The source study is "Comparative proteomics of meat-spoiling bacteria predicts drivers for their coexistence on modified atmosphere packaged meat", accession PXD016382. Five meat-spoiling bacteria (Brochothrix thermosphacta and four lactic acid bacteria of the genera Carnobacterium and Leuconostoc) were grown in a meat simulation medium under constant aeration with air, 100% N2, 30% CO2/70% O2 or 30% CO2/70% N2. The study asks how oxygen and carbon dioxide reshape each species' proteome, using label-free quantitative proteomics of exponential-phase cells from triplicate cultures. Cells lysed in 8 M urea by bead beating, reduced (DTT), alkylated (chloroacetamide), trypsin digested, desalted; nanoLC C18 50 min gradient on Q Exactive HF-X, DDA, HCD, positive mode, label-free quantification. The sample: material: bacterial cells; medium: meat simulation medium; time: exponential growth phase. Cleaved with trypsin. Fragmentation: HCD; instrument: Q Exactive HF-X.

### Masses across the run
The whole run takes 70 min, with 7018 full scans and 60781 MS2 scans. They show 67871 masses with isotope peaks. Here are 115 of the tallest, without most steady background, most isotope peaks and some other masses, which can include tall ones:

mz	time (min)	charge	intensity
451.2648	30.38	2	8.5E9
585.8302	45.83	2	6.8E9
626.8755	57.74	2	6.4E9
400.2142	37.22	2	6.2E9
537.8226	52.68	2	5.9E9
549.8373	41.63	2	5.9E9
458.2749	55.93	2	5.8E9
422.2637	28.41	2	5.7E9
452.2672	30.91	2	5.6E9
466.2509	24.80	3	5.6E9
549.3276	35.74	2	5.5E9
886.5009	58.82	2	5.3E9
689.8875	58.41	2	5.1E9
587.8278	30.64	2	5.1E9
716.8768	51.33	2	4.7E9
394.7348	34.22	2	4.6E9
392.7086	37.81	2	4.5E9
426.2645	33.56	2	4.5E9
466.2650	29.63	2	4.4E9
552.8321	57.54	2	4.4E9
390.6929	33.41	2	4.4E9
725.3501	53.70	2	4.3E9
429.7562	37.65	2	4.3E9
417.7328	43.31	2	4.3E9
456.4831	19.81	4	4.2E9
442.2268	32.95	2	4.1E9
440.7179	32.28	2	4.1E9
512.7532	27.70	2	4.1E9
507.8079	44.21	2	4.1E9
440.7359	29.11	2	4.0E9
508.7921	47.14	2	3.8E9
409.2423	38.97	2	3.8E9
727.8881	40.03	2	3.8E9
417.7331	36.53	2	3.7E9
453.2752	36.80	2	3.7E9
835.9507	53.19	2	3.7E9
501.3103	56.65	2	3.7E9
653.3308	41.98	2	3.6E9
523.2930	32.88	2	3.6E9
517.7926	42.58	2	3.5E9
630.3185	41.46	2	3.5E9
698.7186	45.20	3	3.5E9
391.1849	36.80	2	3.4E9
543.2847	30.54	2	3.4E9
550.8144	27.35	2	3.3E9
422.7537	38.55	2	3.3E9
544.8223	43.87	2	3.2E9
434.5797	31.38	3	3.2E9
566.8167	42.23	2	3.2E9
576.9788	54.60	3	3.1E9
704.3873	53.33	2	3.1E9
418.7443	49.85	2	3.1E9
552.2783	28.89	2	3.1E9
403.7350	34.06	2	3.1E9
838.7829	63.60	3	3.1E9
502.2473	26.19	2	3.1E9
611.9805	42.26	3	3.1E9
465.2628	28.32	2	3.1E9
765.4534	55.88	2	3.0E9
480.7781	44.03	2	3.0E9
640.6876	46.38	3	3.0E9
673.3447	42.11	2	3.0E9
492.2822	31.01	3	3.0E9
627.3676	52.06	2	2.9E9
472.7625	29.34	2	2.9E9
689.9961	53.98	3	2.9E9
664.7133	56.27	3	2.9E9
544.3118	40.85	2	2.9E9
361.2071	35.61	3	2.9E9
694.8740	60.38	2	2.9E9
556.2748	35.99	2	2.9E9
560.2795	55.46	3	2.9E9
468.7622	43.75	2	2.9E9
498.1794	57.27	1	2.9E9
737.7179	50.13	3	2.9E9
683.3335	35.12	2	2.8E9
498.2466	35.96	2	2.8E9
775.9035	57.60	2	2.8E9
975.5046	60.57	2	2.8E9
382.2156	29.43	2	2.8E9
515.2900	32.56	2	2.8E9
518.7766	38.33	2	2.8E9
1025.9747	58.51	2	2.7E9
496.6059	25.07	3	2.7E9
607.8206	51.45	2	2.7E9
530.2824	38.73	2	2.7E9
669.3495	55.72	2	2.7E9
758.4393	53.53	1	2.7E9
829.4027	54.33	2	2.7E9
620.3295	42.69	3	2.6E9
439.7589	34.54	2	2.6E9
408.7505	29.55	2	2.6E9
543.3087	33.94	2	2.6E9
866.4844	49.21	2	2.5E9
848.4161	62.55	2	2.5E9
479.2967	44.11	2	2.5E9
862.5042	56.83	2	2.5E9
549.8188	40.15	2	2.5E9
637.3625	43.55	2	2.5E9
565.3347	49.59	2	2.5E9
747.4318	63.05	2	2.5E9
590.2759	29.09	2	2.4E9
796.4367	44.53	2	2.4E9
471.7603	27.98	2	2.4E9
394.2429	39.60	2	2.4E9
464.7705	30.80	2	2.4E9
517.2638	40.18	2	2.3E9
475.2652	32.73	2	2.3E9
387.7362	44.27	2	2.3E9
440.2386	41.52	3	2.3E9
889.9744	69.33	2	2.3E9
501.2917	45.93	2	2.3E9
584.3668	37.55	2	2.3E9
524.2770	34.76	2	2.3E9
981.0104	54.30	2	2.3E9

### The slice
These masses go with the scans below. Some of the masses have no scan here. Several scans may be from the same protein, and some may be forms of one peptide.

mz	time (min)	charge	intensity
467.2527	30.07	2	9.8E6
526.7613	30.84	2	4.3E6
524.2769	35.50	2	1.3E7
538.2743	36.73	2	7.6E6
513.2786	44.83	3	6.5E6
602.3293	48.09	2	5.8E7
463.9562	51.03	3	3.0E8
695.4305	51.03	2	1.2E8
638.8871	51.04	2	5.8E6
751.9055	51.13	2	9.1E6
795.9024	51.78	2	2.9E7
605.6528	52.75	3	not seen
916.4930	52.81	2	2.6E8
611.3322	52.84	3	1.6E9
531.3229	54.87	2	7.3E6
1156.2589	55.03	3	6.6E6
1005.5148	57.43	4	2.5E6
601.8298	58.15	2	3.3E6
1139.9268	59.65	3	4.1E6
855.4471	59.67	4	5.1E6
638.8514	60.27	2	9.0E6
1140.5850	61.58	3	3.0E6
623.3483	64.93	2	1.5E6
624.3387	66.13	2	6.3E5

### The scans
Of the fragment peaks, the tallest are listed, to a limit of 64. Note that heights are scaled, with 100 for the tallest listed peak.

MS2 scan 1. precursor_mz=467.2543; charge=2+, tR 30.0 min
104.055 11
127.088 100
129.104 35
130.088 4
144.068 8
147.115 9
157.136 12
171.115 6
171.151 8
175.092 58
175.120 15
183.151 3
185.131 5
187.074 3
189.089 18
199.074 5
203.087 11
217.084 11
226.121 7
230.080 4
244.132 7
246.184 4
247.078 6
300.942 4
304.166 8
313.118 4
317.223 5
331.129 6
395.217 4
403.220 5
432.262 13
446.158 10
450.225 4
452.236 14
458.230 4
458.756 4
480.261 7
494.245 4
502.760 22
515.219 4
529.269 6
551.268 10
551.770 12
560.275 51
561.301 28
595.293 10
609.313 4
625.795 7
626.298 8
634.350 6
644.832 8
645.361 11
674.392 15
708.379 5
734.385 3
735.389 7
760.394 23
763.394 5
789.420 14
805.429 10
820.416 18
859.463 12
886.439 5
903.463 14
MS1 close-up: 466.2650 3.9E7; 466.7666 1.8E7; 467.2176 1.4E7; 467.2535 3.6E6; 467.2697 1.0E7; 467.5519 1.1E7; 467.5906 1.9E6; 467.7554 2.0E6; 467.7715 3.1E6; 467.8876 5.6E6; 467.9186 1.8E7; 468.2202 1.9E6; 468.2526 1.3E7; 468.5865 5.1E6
Best hit: IGEALSSEK [high]
Source protein: Aldehyde-alcohol dehydrogenase (adhE, A0ABS7V234)
Ions assigned:
ion	m/z
y1-H2O	129.104
y1-NH3	130.088
y1	147.115
b2	171.115
y4	450.225
y6	634.350
y7	763.394
y8	820.416

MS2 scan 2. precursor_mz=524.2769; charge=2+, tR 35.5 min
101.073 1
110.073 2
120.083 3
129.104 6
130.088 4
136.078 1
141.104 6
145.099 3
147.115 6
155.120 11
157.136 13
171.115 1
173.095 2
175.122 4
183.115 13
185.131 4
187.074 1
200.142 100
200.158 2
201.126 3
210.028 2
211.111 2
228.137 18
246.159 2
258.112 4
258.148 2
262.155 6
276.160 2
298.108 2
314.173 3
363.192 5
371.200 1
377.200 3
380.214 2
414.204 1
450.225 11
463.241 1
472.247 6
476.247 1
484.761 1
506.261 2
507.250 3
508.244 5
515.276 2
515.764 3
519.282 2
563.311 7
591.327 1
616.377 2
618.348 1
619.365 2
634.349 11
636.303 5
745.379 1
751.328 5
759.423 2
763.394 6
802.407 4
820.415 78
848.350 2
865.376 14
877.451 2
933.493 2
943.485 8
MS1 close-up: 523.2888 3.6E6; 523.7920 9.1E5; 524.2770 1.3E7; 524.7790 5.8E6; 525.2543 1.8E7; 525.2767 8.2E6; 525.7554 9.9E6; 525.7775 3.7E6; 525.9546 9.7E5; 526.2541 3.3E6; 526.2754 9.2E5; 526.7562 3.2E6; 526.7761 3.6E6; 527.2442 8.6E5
Compared with scan 1, this peptide measures about 114.05 Da heavier. Shared peaks include scan 1's y1, y4, y6, y7 and y8.
Best hit: NIGEALSSEK [very high]
Source protein: Aldehyde-alcohol dehydrogenase (adhE, A0ABS7V234)
Ions assigned:
ion	m/z
y1-H2O	129.104
y1-NH3	130.088
y1	147.115
int(IG)	171.115
int(LS-H2O)	183.115
int(GE)	187.074
a2	200.142
int(LS)	201.126
b2-NH3	211.111
b2	228.137
int(GEA)	258.112
y2-H2O	258.148
y2	276.160
int(EAL)	314.173
y3	363.192
int(IGEA)	371.200
b4	414.204
y4	450.225
parent-H2O(2+)	515.276
parent-NH3(2+)	515.764
y5	563.311
y6	634.349
y7-H2O	745.379
y7	763.394
y8-H2O	802.407
y8	820.415
y9	933.493
Likely co-fragmented peptide: ALNDQMMAR (2+), giving y1 175.122, b2 185.131, y2 246.159, y3 377.200, y4 508.244, y5 636.303, y6 751.328, y7 865.376

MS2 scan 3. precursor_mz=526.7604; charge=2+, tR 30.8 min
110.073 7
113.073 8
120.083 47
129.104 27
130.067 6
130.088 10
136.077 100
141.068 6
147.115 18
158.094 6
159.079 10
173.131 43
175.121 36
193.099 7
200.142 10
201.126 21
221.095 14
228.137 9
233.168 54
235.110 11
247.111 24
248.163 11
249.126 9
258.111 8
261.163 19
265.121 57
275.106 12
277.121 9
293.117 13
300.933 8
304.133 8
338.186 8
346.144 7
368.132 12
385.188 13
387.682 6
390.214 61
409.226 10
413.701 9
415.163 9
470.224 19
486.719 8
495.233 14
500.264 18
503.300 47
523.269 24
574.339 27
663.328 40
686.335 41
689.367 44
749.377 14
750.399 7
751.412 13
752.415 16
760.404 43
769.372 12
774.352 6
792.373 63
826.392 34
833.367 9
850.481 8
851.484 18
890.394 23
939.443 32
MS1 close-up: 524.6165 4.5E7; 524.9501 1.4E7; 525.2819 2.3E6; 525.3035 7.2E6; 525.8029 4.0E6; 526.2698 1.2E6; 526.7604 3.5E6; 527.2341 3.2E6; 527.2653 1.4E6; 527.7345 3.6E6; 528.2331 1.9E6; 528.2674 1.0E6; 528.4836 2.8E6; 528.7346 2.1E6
Best hit: EYADAIGASR [very high]
Source protein: Aldehyde-alcohol dehydrogenase (adhE, A0ABS7V234)
Ions assigned:
ion	m/z
imm(Y)	136.077
y1-NH3	158.094
y1	175.121
int(ADA)	258.111
a2	265.121
b2-H2O	275.106
b2	293.117
b3-H2O	346.144
y4	390.214
y5	503.300
y6	574.339
y7	689.367
y8	760.404
Likely co-fragmented peptide: YGM(ox)YNAYR (2+), giving b2 221.095, y2 338.186, b3 368.132, y3 409.226, y4 523.269, y5 686.335, y6 833.367, y7 890.394

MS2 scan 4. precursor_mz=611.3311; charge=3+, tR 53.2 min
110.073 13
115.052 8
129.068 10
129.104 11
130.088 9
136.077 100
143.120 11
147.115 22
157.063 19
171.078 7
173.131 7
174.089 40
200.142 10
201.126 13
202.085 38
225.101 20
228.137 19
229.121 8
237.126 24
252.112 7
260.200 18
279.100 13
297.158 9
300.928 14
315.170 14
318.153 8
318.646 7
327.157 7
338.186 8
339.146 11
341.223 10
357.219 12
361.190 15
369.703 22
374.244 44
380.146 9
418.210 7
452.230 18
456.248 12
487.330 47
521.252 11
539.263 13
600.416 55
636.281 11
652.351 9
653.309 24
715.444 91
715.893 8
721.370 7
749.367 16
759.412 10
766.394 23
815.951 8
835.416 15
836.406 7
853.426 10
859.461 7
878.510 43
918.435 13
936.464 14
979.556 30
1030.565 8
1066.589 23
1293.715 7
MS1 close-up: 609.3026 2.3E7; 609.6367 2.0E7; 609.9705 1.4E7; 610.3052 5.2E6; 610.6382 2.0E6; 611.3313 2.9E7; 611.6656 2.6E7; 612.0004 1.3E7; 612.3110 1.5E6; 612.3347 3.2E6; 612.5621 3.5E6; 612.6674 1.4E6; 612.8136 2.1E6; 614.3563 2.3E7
Best hit: NSLSHNLSTYDLLNIK [very high]
Source protein: Aldehyde-alcohol dehydrogenase (adhE, A0ABS7V234)
Ions assigned:
ion	m/z
imm(H)	110.073
y1-H2O	129.104
y1-NH3	130.088
imm(Y)	136.077
y1	147.115
int(SL-CO)	173.131
a2	174.089
int(NL-CO)	200.142
int(SL)	201.126
b2	202.085
int(SH)	225.101
int(NL)	228.137
int(DL)	229.121
int(HN)	252.112
y2	260.200
int(YD)	279.100
b3-H2O	297.158
b3	315.170
b6-H2O(2+)	318.153
b6-NH3(2+)	318.646
b6(2+)	327.157
int(LSH)	338.186
int(SHN)	339.146
int(LLN)	341.223
y3-NH3	357.219
y3	374.244
b8-H2O(2+)	418.210
int(LSHN)	452.230
int(DLLN)	456.248
y4	487.330
b5-H2O	521.252
b5	539.263
y5	600.416
b6-NH3	636.281
b6	653.309
y6	715.444
y12(2+)	715.893
b7-NH3	749.367
y13(2+)	759.412
b7	766.394
y14(2+)	815.951
b8-H2O	835.416
b8-NH3	836.406
b8	853.426
y7	878.510
b9-H2O	936.464
y8	979.556
y9	1066.589
y11	1293.715

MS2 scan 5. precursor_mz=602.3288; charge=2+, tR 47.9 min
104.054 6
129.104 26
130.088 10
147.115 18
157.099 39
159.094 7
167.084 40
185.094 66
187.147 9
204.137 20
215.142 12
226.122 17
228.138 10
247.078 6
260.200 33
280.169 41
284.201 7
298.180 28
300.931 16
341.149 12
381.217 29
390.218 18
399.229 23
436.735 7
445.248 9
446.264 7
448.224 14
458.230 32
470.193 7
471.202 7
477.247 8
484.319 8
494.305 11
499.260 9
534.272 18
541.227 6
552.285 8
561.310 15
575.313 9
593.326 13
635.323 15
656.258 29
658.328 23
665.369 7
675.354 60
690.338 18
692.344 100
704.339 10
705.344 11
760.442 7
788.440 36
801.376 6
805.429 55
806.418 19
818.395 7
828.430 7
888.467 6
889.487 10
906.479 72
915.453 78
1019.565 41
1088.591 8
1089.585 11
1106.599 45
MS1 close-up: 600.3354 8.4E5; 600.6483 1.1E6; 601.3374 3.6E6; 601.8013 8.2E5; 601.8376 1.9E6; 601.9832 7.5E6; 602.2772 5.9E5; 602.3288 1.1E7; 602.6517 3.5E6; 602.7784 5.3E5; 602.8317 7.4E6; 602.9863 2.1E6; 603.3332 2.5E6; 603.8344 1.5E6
Best hit: PSLTLGTGSWGK [very high]
Source protein: Aldehyde-alcohol dehydrogenase (adhE, A0ABS7V234)
Ions assigned:
ion	m/z
y1-H2O	129.104
y1-NH3	130.088
y1	147.115
a2	157.099
imm(W)	159.094
b2-H2O	167.084
b2	185.094
int(LT-CO)	187.147
y2	204.137
int(LT)	215.142
b3-H2O	280.169
b3	298.180
b4-H2O	381.217
y3	390.218
b4	399.229
y4	477.247
b5-H2O	494.305
y5	534.272
parent-H2O(2+)	593.326
y6	635.323
y7	692.344
y8	805.429
y9-H2O	888.467
y9	906.479
y10	1019.565
y11-H2O	1088.591
y11	1106.599

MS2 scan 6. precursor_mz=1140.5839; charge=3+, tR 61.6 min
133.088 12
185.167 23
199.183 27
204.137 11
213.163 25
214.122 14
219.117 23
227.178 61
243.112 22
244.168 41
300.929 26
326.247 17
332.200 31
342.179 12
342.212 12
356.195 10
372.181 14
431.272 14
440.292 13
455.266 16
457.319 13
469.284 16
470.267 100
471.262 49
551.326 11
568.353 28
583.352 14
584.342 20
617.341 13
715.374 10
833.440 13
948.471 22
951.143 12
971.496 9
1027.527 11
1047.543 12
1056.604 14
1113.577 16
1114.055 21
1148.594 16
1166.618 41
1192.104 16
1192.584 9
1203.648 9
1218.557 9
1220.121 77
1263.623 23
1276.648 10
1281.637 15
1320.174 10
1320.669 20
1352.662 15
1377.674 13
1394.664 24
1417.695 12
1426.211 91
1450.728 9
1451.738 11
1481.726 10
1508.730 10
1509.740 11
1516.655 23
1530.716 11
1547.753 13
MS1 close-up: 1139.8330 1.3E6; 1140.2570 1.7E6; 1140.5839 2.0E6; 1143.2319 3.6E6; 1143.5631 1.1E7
Best hit: ILVNQPDSIGGVGDIYTDAMRPSLTLGTGSWGK picked at isotope +1 [moderate]; else ILVNQ(deam)PDSIGGVGDIYTDAMRPSLTLGTGSWGK [very low]; else ILVN(deam)QPDSIGGVGDIYTDAMRPSLTLGTGSWGK [very low]
Source protein: Aldehyde-alcohol dehydrogenase (adhE, A0ABS7V234)
Ions assigned under the best match:
ion	m/z
a2	199.183
y2	204.137
int(GGV)	214.122
b2	227.178
b3	326.247
int(VNQ)	342.179
b4	440.292
int(LVNQ)	455.266
b5-NH3	551.326
b5	568.353
y19(2+)	1027.527
y21(2+)	1113.577
b22-NH3(2+)	1148.594
b23-NH3(2+)	1192.104
y12	1203.648
y24(2+)	1220.121
y25(2+)	1276.648
y26(2+)	1320.174
y26(2+)+i	1320.669
y27(2+)	1377.674
y28-NH3(2+)	1417.695
y28(2+)	1426.211
y29-NH3(2+)	1481.726

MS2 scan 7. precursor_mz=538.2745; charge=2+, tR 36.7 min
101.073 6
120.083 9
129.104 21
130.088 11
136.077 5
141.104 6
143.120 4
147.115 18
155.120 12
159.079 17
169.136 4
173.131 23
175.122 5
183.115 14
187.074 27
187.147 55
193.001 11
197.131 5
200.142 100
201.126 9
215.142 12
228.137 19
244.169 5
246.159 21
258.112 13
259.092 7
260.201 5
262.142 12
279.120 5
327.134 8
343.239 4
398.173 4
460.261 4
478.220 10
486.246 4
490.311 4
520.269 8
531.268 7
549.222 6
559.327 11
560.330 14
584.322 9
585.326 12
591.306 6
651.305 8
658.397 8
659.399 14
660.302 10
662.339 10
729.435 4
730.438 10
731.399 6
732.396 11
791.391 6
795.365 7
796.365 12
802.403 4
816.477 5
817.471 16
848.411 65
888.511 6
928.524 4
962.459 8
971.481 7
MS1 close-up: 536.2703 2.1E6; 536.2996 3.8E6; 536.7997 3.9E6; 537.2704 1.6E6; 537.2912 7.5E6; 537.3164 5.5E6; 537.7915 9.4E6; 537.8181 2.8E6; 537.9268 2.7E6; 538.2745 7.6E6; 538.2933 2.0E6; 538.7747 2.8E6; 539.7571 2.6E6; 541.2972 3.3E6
Best hit: NIGEALSS(fo)EK [low]; else NIGEALS(fo)SEK [low]
Source protein: Aldehyde-alcohol dehydrogenase (adhE, A0ABS7V234)
Ions assigned under the best match:
ion	m/z
y1-H2O	129.104
y1-NH3	130.088
y1	147.115
a2	200.142
b2	228.137
int(GEA)	258.112
y4	478.220
y5	591.306
y6	662.339
y7	791.391
y8	848.411

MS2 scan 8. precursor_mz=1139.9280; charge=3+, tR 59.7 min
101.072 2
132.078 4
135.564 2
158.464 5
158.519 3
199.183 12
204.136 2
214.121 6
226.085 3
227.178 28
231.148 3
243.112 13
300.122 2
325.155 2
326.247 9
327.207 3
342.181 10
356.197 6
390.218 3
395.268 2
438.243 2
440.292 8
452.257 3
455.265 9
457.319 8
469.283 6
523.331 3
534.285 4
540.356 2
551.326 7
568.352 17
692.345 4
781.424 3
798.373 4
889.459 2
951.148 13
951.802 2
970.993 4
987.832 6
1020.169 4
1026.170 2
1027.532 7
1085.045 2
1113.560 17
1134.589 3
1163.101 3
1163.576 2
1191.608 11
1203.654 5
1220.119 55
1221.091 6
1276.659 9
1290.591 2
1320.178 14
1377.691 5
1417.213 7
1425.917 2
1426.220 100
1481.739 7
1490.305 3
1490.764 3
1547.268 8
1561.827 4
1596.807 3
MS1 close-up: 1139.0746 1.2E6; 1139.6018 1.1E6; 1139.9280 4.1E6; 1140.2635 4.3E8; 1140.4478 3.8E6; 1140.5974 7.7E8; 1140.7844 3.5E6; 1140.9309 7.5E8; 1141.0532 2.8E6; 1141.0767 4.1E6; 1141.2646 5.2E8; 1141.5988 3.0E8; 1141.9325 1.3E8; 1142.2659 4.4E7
Best hit: ILVNQ(-nh3)P(ox)DSIGGVGDIYTDAMRPSLTLGTGSWGK [low]
Source protein: Aldehyde-alcohol dehydrogenase (adhE, A0ABS7V234), if the peptide is right
Ions assigned:
ion	m/z
a2	199.183
y2	204.136
int(VN)	214.121
int(NQ(-nh3))	226.085
b2	227.178
int(VNQ(-nh3))	325.155
b3	326.247
int(LVN)	327.207
y3	390.218
int(LVNQ(-nh3))	438.243
b4	440.292
a5	523.331
b5	551.326
y7	692.345
y15(2+)	781.424
y17(2+)	889.459
y18(2+)	970.993
y19(2+)	1027.532
y20(2+)	1085.045
y21(2+)	1113.560
y22(2+)	1163.101
y23(2+)	1191.608
y12	1203.654
y24(2+)	1220.119
y25(2+)	1276.659
y26(2+)	1320.178
y27(2+)	1377.691
y15	1561.827

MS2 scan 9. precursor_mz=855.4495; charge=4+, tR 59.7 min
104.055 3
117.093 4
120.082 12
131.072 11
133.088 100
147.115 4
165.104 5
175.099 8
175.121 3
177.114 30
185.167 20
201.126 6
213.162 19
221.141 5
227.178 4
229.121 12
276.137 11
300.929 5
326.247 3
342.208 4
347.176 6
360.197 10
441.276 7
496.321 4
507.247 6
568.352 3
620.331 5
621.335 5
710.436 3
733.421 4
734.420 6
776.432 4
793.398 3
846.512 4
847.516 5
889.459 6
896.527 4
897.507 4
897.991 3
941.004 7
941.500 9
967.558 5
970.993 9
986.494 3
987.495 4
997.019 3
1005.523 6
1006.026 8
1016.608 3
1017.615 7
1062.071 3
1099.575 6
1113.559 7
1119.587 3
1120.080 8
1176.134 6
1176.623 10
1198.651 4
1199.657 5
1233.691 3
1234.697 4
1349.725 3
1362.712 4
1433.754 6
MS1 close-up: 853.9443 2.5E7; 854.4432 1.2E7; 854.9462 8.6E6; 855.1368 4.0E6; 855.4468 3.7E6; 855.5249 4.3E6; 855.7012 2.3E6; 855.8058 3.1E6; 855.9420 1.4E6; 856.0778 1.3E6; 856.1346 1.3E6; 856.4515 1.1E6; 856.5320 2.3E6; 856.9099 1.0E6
Best hit: ILVNQPDSIGGVGDIYTDAMRPSLTLGTGSWGK [low]
Source protein: Aldehyde-alcohol dehydrogenase (adhE, A0ABS7V234), if the peptide is right
Ions assigned:
ion	m/z
imm(M)	104.055
y1	147.115
b2	227.178
b3	326.247
b5	568.352
y17(2+)	889.459
y18(2+)	970.993
y21(2+)	1113.559
Likely co-fragmented peptide: VILDLESNQANTAQVAWTHLLAR (3+), giving y1 175.121, b2 213.162, b4 441.276, y6 710.436, y7 896.527, y8 967.558

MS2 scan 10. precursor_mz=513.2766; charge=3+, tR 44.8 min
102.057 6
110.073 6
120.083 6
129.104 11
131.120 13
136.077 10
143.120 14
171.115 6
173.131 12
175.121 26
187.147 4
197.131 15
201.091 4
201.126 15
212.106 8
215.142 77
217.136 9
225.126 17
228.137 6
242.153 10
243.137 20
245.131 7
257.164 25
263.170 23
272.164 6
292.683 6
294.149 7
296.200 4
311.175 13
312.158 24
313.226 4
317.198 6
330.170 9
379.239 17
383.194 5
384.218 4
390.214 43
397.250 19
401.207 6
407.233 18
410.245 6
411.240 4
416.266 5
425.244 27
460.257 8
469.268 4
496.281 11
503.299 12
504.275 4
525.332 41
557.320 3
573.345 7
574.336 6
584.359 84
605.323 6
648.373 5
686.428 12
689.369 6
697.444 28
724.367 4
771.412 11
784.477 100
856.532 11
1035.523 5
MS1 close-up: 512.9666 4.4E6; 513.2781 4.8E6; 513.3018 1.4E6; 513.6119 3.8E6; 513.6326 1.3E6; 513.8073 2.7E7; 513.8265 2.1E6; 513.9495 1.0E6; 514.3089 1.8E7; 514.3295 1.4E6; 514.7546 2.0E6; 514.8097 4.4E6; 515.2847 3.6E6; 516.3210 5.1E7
Against scan 3, this peptide measures about 485.30 Da heavier. Recurring here: scan 3's y1, y4, y5, y6 and y7.
Best hit: PFIKEYADAIGASR [moderate]
Source protein: Aldehyde-alcohol dehydrogenase (adhE, A0ABS7V234), if the peptide is right
Ions assigned:
ion	m/z
imm(E)	102.057
imm(F)	120.083
imm(Y)	136.077
y1	175.121
a2	217.136
b2	245.131
y4	390.214
y5	503.299
y6	574.336
y7	689.369
b9	1035.523

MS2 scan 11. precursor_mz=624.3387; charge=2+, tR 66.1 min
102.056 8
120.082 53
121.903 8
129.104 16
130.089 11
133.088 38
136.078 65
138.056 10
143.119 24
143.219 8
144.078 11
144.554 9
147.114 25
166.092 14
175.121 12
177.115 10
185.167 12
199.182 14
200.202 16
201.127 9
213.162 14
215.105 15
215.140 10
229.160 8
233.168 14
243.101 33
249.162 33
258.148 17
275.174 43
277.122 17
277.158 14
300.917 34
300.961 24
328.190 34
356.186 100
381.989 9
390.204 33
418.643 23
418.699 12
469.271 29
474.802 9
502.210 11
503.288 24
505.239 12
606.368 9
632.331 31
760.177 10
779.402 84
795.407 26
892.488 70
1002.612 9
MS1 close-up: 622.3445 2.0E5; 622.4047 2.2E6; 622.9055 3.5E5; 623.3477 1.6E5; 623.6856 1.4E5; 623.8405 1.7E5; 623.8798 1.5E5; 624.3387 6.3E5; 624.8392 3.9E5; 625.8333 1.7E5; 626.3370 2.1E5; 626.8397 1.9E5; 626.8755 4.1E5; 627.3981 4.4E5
Best hit: (fo)-DVLLFELDQK [high]
Source protein: Aldehyde-alcohol dehydrogenase (adhE, A0ABS7V234)
Ions assigned:
ion	m/z
imm(E)	102.056
imm(F)	120.082
y1-H2O	129.104
y1-NH3	130.089
y1	147.114
int(VL-CO)	185.167
int(VL)	213.162
a2	215.105
b2	243.101
y2-NH3	258.148
y2	275.174
int(FE)	277.122
a3	328.190
b3	356.186
y3	390.204
b4	469.271
y4	503.288
int(FELD)	505.239
y5	632.331
y6	779.402
y7	892.488

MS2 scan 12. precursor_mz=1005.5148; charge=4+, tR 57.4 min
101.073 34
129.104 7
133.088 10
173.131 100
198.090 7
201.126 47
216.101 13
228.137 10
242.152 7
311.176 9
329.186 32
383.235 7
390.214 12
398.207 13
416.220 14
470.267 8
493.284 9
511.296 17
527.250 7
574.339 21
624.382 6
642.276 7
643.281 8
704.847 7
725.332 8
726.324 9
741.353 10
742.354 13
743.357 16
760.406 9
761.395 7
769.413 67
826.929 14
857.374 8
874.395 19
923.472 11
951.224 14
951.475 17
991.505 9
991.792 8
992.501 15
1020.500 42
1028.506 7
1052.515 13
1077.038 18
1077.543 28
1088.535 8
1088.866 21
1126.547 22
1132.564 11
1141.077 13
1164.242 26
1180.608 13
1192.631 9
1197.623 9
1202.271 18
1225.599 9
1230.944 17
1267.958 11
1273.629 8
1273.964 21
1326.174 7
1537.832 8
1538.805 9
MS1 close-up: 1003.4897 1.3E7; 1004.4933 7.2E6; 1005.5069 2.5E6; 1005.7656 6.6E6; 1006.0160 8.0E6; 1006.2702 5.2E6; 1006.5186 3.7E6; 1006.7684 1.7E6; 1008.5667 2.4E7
Relative to scan 3, the neutral mass is about 2966.52 Da heavier. Shared peaks include that scan's y4, y6 and y8.
Best hit: TVQSLLNYQGAGHNAAIQIGSQDDPFIKEYADAIGASR [very high]
Source protein: Aldehyde-alcohol dehydrogenase (adhE, A0ABS7V234)
Ions assigned:
ion	m/z
imm(Q)	101.073
a2	173.131
int(QS-H2O)	198.090
b2	201.126
int(QS)	216.101
int(VQ)	228.137
int(IQ)	242.152
b3-H2O	311.176
b3	329.186
y4	390.214
b4-H2O	398.207
b4	416.220
b5-H2O	511.296
y6	574.339
b6-H2O	624.382
y8	760.406
y14(2+)	769.413
y15(2+)	826.929
y9	923.472
y29(3+)	991.505
y19(2+)	1020.500
y10	1052.515
y20(2+)	1077.038
y20(2+)+i	1077.543
y31(3+)	1088.535
y31(3+)+i	1088.866
y32(3+)	1126.547
y21-NH3(2+)	1132.564
y21(2+)	1141.077
y33(3+)	1164.242
y11	1180.608
y22(2+)	1197.623
y35(3+)	1230.944
y36(3+)	1273.629
y36(3+)+i	1273.964
y14	1537.832

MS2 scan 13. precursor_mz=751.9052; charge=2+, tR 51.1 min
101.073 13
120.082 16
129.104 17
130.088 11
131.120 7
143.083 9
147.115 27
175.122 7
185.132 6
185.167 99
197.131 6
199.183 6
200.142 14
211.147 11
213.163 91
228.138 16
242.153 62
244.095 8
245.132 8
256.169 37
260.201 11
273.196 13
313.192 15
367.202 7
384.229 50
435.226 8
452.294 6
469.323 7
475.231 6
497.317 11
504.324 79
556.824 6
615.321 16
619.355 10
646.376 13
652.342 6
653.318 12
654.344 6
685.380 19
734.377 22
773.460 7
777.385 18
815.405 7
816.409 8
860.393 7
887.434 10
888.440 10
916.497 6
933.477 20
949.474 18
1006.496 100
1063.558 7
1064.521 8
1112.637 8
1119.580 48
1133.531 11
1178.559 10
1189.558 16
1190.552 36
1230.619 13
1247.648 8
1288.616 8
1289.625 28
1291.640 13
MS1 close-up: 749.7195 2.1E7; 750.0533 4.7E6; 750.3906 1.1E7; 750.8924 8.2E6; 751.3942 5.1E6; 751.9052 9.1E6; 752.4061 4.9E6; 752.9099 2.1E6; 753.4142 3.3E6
Best hit: AAIQIGSQDDPFIK [very high]
Source protein: Aldehyde-alcohol dehydrogenase (adhE, A0ABS7V234)
Ions assigned:
ion	m/z
imm(Q)	101.073
imm(F)	120.082
y1-H2O	129.104
y1-NH3	130.088
b2	143.083
y1	147.115
int(AI)	185.132
int(IQ)	242.153
int(QD)	244.095
int(PF)	245.132
b3	256.169
y2	260.201
int(AIQ)	313.192
b4-NH3	367.202
b4	384.229
a5	469.323
b5	497.317
y4	504.324
y11-H2O(2+)	615.321
y5	619.355
y6	734.377
y8	949.474
y9	1006.496
y10	1119.580
y11-NH3	1230.619
y11	1247.648

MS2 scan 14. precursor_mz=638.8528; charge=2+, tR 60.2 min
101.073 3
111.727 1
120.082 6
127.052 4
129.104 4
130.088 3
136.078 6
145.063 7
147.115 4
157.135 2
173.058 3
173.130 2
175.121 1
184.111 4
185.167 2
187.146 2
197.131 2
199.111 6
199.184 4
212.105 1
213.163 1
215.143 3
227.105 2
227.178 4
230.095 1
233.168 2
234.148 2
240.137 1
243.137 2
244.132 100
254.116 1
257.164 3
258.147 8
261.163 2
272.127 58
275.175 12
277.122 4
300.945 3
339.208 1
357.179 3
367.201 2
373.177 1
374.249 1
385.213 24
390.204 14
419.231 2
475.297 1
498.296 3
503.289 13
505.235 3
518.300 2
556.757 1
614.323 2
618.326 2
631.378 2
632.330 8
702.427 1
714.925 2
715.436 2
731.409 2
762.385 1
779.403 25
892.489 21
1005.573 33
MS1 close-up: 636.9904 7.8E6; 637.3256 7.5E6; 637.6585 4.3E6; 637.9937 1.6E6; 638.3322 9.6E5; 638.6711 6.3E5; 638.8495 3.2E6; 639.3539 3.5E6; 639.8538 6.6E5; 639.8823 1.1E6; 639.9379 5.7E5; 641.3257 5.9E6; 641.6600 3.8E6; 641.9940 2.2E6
Relative to scan 11, this peptide measures about 29.03 Da heavier. Recurring here: that scan's y1, y2, y3, y4, y5, y6 and y7. Shifted by that mass: that scan's b2 to 272.127, b3 to 385.213, b4 to 498.296.
Best hit: (cam)-DVLLFELDQK [moderate]; else D(cam)VLLFELDQK [very low]
Source protein: Aldehyde-alcohol dehydrogenase (adhE, A0ABS7V234)
Ions assigned under the best match:
ion	m/z
imm(Q)	101.073
imm(F)	120.082
y1-H2O	129.104
y1-NH3	130.088
a1	145.063
y1	147.115
b1	173.058
int(VL-CO)	185.167
int(LL-CO)	199.184
int(VL)	213.163
int(EL-CO)	215.143
int(LL)	227.178
int(LF-CO)	233.168
int(EL)	243.137
a2	244.132
b2-H2O	254.116
y2-H2O	257.164
y2-NH3	258.147
int(LF)	261.163
b2	272.127
y2	275.175
int(FE)	277.122
int(LDQ)	357.179
b3-H2O	367.201
y3-NH3	373.177
int(LLF)	374.249
b3	385.213
y3	390.204
b4	498.296
y4	503.289
int(FELD)	505.235
y5-H2O	614.323
y5	632.330
y6	779.403
y7	892.489
y8	1005.573

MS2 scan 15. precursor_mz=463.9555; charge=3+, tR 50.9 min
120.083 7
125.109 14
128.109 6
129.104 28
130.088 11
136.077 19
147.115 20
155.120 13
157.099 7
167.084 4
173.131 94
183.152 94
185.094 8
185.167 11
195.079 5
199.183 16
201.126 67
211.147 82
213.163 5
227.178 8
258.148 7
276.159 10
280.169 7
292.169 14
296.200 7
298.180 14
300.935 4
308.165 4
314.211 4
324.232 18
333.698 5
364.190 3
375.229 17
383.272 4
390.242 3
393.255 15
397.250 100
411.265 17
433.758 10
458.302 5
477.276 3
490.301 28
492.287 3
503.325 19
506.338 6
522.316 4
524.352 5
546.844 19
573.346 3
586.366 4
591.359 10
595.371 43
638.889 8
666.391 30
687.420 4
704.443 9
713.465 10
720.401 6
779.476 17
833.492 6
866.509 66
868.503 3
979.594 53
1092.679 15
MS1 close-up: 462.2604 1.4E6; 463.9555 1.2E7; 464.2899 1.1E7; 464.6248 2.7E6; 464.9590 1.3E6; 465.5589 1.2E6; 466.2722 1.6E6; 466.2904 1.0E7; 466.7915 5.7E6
Best hit: LSPLLSIYKVEK [very high]
Source protein: Aldehyde-alcohol dehydrogenase (adhE, A0ABS7V234)
Ions assigned:
ion	m/z
y1-H2O	129.104
y1-NH3	130.088
imm(Y)	136.077
y1	147.115
int(SP-CO)	157.099
int(SP-H2O)	167.084
a2	173.131
int(PL-CO)	183.152
int(SP)	185.094
int(LL-CO)	199.183
b2	201.126
int(PL)	211.147
int(LL)	227.178
y2-H2O	258.148
y2	276.159
b3-H2O	280.169
int(YK)	292.169
int(LLS-H2O)	296.200
b3	298.180
int(LLS)	314.211
int(PLL)	324.232
y5(2+)	333.698
int(SIY)	364.190
y3	375.229
a4	383.272
y6(2+)	390.242
b4-H2O	393.255
y10(3+)	397.250
b4	411.265
y7(2+)	433.758
int(LSIY)	477.276
y8(2+)	490.301
int(SIYK)	492.287
y4	503.325
b5-H2O	506.338
b5	524.352
y9(2+)	546.844
y10-H2O(2+)	586.366
y10(2+)	595.371
y11(2+)	638.889
y5	666.391
int(PLLSIY)	687.420
y6	779.476
y7	866.509
y8	979.594
y9	1092.679

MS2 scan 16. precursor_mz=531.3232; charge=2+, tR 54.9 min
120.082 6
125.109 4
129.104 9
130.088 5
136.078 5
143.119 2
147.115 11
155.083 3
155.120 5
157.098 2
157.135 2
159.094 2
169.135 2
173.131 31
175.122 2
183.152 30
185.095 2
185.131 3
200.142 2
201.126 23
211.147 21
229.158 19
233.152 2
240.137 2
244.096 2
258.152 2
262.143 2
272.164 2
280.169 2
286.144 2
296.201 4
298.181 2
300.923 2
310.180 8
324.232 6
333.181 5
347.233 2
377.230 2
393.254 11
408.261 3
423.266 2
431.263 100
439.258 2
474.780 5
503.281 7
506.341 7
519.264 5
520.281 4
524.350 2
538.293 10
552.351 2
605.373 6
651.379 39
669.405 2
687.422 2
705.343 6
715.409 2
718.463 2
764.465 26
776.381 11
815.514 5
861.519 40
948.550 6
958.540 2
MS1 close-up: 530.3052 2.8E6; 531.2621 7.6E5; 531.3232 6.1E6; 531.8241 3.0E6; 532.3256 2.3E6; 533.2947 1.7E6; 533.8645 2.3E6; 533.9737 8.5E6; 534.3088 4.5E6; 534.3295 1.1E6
Relative to scan 15, the neutral mass is about 328.21 Da lighter. Shared peaks include scan 15's b2, b3, b5 and y1. Shifted by that mass, divided by the ion's charge: that scan's y7 to 538.293 (y4 here), y8 to 651.379 (y5 here), y9 to 764.465 (y6 here), y10(2+) to 431.263 (y7(2+) here), y11(2+) to 474.780 (y8(2+) here).
Best hit: LSPLLS(fo)IYK [high]
Source protein: Aldehyde-alcohol dehydrogenase (adhE, A0ABS7V234)
Ions assigned:
ion	m/z
y1-H2O	129.104
y1-NH3	130.088
imm(Y)	136.078
y1	147.115
int(SP-CO)	157.098
a2	173.131
int(PL-CO)	183.152
int(SP)	185.095
b2	201.126
int(PL)	211.147
b3-H2O	280.169
b3	298.181
y2	310.180
int(PLL)	324.232
b4-H2O	393.254
y3	423.266
y7(2+)	431.263
int(PLLS(fo))	439.258
y8(2+)	474.780
b5-H2O	506.341
y4-H2O	520.281
b5	524.350
y4	538.293
y5	651.379
int(PLLS(fo)IY)	715.409
y6	764.465
y7	861.519
y8	948.550

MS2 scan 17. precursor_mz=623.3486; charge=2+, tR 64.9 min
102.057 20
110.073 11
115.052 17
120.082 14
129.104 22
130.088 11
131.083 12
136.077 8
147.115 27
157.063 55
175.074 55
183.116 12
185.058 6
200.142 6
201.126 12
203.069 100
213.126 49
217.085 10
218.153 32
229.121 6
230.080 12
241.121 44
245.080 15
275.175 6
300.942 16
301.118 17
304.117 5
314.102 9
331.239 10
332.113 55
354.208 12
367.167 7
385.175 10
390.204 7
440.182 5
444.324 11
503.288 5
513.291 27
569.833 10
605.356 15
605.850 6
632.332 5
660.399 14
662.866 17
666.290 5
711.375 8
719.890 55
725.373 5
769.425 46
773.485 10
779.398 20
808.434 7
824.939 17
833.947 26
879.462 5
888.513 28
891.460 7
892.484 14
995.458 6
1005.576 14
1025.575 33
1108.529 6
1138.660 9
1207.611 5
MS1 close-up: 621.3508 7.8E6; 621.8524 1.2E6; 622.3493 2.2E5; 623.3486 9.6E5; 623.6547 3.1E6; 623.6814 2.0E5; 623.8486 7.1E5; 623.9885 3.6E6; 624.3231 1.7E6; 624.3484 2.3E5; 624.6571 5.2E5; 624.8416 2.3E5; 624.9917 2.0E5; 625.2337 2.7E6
Relative to scan 11, this peptide measures about 1.98 Da lighter. Recurring here: scan 11's y1, y2, y3, y4, y5, y6 and y7. Moved by the same mass: that scan's b2 to 241.121, b3 to 354.208.
Best hit: (+26)-DVLLFELDQK [moderate]
Source protein: Aldehyde-alcohol dehydrogenase (adhE, A0ABS7V234), if the peptide is right
Ions assigned:
ion	m/z
imm(E)	102.057
imm(F)	120.082
y1-H2O	129.104
y1-NH3	130.088
y1	147.115
a2	213.126
b2	241.121
y2	275.175
b3	354.208
y3	390.204
y4	503.288
y5	632.332
y6	779.398
y7	892.484
y8	1005.576

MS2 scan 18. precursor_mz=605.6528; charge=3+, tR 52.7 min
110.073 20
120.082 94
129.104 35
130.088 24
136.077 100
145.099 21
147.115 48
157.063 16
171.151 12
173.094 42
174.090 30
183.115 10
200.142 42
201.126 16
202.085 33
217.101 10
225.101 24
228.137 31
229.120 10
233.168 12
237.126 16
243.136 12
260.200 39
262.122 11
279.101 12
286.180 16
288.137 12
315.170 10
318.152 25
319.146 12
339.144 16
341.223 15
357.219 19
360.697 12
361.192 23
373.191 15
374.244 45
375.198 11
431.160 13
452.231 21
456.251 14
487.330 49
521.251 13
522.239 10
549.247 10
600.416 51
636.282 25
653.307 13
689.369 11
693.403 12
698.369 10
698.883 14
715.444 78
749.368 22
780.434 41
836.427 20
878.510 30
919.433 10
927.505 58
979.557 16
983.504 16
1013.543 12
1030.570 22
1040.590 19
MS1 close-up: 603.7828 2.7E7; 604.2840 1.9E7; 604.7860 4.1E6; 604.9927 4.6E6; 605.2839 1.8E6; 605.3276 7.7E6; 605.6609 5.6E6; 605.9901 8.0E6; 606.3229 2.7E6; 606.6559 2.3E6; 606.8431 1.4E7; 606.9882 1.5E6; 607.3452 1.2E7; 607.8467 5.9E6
Against scan 4, the neutral mass is about 17.03 Da lighter. Recurring here: that scan's y1, y2, y3, y4, y5, y6, y7 and y8. Moved by the same mass: scan 4's b6 to 636.282, b7 to 749.368.
Best hit: NSLSHN(-nh3)LSTYDLLNIK [moderate]
Source protein: Aldehyde-alcohol dehydrogenase (adhE, A0ABS7V234), if the peptide is right
Ions assigned:
ion	m/z
imm(H)	110.073
y1-H2O	129.104
y1-NH3	130.088
imm(Y)	136.077
y1	147.115
a2	174.090
int(SL-H2O)	183.115
int(LN-CO)	200.142
int(SL)	201.126
b2	202.085
int(SH)	225.101
int(LN)	228.137
int(DL)	229.120
y2	260.200
int(YD)	279.101
b3	315.170
int(LLN)	341.223
y3-NH3	357.219
y3	374.244
int(DLLN)	456.251
y4	487.330
b5-H2O	521.251
b5-NH3	522.239
y5	600.416
b6	636.282
y12-H2O(2+)	698.369
y6	715.444
b7	749.368
y7	878.510
b9-H2O	919.433
y8	979.557

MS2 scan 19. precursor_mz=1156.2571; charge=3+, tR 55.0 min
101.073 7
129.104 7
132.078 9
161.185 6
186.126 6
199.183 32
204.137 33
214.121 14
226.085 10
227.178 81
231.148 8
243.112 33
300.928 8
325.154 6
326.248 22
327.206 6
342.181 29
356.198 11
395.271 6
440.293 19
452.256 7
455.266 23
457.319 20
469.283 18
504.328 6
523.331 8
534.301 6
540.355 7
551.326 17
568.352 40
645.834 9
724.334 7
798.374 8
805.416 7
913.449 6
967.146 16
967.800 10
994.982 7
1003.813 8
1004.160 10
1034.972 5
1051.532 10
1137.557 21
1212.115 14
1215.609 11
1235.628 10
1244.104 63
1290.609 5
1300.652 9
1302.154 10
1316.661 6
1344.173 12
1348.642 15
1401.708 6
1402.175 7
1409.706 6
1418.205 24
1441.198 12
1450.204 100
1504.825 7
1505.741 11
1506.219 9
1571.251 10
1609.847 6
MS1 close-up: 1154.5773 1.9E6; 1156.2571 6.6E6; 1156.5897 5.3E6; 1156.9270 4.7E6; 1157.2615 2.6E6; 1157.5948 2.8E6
Best hit: ILVNQPDSIGGVGDIYTDAM(ox)RPSLTLGTGSW(diox)GK [very low]
Source protein: Aldehyde-alcohol dehydrogenase (adhE, A0ABS7V234), if the peptide is right
Ions assigned:
ion	m/z
imm(Q)	101.073
y1-H2O	129.104
y2-H2O	186.126
a2	199.183
y2	204.137
int(VN)	214.121
b2	227.178
int(NQ)	243.112
y6-H2O(2+)	325.154
b3	326.248
int(LVN)	327.206
int(VNQ)	342.181
b4	440.293
int(LVNQ)	455.266
a5	540.355
b5-NH3	551.326
b5	568.352
y7	724.334
y15(2+)	805.416
y17(2+)	913.449
y18(2+)	994.982
y19(2+)	1051.532
y21(2+)	1137.557
y24-CH4SO(2+)	1212.115
y23(2+)	1215.609
y12	1235.628
y24(2+)	1244.104
y25(2+)	1300.652
y26(2+)	1344.173
y27(2+)	1401.708
y28-CH4SO(2+)	1418.205
y28-H2O(2+)	1441.198
y28(2+)	1450.204
y29-NH3(2+)	1505.741
y30(2+)	1571.251
y15	1609.847

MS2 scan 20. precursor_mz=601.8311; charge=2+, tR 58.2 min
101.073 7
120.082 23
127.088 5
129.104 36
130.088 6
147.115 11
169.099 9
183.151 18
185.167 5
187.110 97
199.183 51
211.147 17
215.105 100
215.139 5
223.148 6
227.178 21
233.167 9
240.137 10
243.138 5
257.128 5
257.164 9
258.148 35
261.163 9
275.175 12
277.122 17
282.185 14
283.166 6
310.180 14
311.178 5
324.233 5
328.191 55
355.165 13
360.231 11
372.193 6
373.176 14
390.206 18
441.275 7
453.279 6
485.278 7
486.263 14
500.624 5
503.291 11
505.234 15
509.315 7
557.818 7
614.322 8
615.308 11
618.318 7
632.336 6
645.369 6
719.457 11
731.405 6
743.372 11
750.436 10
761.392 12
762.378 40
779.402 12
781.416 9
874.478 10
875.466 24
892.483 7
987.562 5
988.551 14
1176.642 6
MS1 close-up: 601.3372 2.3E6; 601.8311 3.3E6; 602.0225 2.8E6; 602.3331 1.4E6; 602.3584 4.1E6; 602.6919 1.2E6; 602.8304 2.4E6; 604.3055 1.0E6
Best hit: unknown

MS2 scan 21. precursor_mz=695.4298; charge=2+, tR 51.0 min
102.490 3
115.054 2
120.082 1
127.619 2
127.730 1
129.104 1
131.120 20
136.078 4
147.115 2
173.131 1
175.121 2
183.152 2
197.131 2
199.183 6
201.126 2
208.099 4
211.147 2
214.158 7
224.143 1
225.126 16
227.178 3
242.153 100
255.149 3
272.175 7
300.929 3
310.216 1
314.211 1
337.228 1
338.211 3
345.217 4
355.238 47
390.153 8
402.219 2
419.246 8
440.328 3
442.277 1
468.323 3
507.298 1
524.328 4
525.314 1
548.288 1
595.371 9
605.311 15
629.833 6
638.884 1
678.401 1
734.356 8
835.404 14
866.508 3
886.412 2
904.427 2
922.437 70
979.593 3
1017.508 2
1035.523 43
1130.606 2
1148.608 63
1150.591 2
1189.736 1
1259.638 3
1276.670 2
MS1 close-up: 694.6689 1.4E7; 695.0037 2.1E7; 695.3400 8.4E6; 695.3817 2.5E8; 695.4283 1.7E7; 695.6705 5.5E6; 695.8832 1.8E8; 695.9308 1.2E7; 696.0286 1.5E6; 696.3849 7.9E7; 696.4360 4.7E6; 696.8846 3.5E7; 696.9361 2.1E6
Same neutral mass as scan 15, at another charge and at about the same time. Recurring here: that scan's b2, y1, y7, y8, y10(2+) and y11(2+).
Best hit: LSPLLSIYKVEK [high]
Source protein: Aldehyde-alcohol dehydrogenase (adhE, A0ABS7V234)
Ions assigned:
ion	m/z
y1-H2O	129.104
imm(Y)	136.078
y1	147.115
a2	173.131
b2	201.126
y10(2+)	595.371
y11(2+)	638.884
y7	866.508
y8	979.593
y10	1189.736
Likely co-fragmented peptide: IQLISTEGEFPR (2+), giving y1 175.121, b2 242.153, y2 272.175, b3 355.238, y3 419.246, b4 468.323, y4 548.288, y5 605.311, y6 734.356, y7 835.404, y8 922.437, y9 1035.523, y10 1148.608, y11 1276.670

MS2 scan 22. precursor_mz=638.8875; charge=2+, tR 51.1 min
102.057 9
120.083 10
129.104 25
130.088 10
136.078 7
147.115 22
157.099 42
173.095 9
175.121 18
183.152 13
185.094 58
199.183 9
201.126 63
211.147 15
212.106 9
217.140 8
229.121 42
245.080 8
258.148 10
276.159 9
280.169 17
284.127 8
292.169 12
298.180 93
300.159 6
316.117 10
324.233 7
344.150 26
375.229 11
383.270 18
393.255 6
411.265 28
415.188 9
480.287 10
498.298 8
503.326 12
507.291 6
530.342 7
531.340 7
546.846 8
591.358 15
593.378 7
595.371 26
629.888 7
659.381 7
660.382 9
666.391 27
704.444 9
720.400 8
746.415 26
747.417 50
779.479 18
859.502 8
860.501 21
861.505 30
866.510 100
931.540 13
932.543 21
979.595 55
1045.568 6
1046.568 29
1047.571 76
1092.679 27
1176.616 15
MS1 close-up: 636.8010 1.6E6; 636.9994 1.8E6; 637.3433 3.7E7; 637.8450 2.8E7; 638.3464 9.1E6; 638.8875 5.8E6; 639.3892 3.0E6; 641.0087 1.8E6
Compared with scan 15, the neutral mass is about 113.08 Da lighter. The two peak together, so the shorter may have broken off the longer in the ion source. The peaks in common include scan 15's y4, y5, y6, y7, y8, y9, y9(2+) and y10(2+). Shifted by that mass: that scan's b3 to 185.094 (b2 here), b4 to 298.180 (b3 here), b5 to 411.265 (b4 here).
Best hit: SPLLSIYKVEK [very high]
Source protein: Aldehyde-alcohol dehydrogenase (adhE, A0ABS7V234)
Ions assigned:
ion	m/z
imm(E)	102.057
y1-H2O	129.104
y1-NH3	130.088
imm(Y)	136.078
y1	147.115
a2	157.099
int(PL-CO)	183.152
b2	185.094
int(LS)	201.126
int(PL)	211.147
int(VE)	229.121
y2-H2O	258.148
y2	276.159
b3-H2O	280.169
int(YK)	292.169
b3	298.180
int(PLL)	324.233
y3	375.229
a4	383.270
b4-H2O	393.255
b4	411.265
b5-H2O	480.287
b5	498.298
y4	503.326
y9(2+)	546.846
b6-H2O	593.378
y10(2+)	595.371
parent-H2O(2+)	629.888
y5	666.391
y6	779.479
y7	866.510
y8	979.595
y9	1092.679

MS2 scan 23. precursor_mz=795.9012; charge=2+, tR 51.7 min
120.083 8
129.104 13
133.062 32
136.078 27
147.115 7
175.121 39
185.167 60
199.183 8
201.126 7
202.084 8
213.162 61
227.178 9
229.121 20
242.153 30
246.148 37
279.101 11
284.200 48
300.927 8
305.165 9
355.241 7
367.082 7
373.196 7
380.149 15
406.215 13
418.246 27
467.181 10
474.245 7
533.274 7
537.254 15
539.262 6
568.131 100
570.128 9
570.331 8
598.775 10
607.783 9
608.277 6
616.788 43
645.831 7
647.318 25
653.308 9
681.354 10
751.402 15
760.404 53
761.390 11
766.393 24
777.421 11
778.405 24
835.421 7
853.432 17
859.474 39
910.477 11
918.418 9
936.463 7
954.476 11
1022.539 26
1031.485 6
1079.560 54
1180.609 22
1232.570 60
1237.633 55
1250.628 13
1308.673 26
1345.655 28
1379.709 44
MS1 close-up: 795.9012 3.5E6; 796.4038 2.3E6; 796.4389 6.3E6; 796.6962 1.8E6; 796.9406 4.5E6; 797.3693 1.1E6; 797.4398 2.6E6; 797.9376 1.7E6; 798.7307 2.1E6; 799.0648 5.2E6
Relative to scan 4, the neutral mass is about 241.18 Da lighter. Recurring here: scan 4's b2, b5, b6, b7 and b8. Shifted by that mass: scan 4's y3 to 133.062 (y1 here), y4 to 246.148 (y2 here).
Best hit: NSLSHNLSTYDLLN [very high]
Source protein: Aldehyde-alcohol dehydrogenase (adhE, A0ABS7V234)
Ions assigned:
ion	m/z
y1	133.062
imm(Y)	136.078
b2	202.084
y2-NH3	229.121
y2	246.148
int(TYD)	380.149
int(STYD)	467.181
b5	539.262
b11-H2O(2+)	607.783
b11-NH3(2+)	608.277
b11(2+)	616.788
b6	653.308
b7	766.393
b8-H2O	835.421
b8	853.432
b9-H2O	936.463
b9	954.476
b11	1232.570
b12	1345.655

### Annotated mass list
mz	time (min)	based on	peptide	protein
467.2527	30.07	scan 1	IGEALSSEK	adhE
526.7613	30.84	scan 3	EYADAIGASR	adhE
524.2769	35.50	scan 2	NIGEALSSEK	adhE
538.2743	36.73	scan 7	NIGEALSS(fo)EK (site uncertain)	adhE
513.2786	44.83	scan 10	PFIKEYADAIGASR (uncertain)	adhE, if the peptide is right
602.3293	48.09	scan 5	PSLTLGTGSWGK	adhE
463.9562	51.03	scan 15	LSPLLSIYKVEK	adhE
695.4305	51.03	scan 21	LSPLLSIYKVEK	adhE
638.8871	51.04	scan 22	SPLLSIYKVEK	adhE
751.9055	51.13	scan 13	AAIQIGSQDDPFIK	adhE
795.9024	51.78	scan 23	NSLSHNLSTYDLLN	adhE
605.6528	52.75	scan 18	NSLSHN(-nh3)LSTYDLLNIK (uncertain)	adhE, if the peptide is right
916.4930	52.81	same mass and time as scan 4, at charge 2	NSLSHNLSTYDLLNIK	adhE
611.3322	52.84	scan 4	NSLSHNLSTYDLLNIK	adhE
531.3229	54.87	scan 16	LSPLLS(fo)IYK	adhE
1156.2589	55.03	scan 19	ILVNQPDSIGGVGDIYTDAM(ox)RPSLTLGTGSW(diox)GK (only a guess)	adhE, if the peptide is right
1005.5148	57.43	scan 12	TVQSLLNYQGAGHNAAIQIGSQDDPFIKEYADAIGASR	adhE
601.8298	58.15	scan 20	not assigned	-
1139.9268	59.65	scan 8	ILVNQ(-nh3)P(ox)DSIGGVGDIYTDAMRPSLTLGTGSWGK (only a guess)	adhE, if the peptide is right
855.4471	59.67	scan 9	ILVNQPDSIGGVGDIYTDAMRPSLTLGTGSWGK (uncertain)	adhE, if the peptide is right
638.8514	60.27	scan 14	(cam)-DVLLFELDQK (site uncertain)	adhE
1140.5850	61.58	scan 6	ILVNQPDSIGGVGDIYTDAMRPSLTLGTGSWGK picked at isotope +1 (modification uncertain)	adhE
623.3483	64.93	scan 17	(+26)-DVLLFELDQK (uncertain)	adhE, if the peptide is right
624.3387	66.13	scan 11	(fo)-DVLLFELDQK	adhE

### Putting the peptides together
- Scans 1, 2, 3, 4, 5, 6, 7, 11, 12, 13, 14, 15, 16, 21, 22 and 23: 13 peptides of Aldehyde-alcohol dehydrogenase (adhE, A0ABS7V234). These scans cover residues 342-373 and 380-466 of its 900 residues. Scans 8, 9, 10, 17, 18 and 19 may belong here too.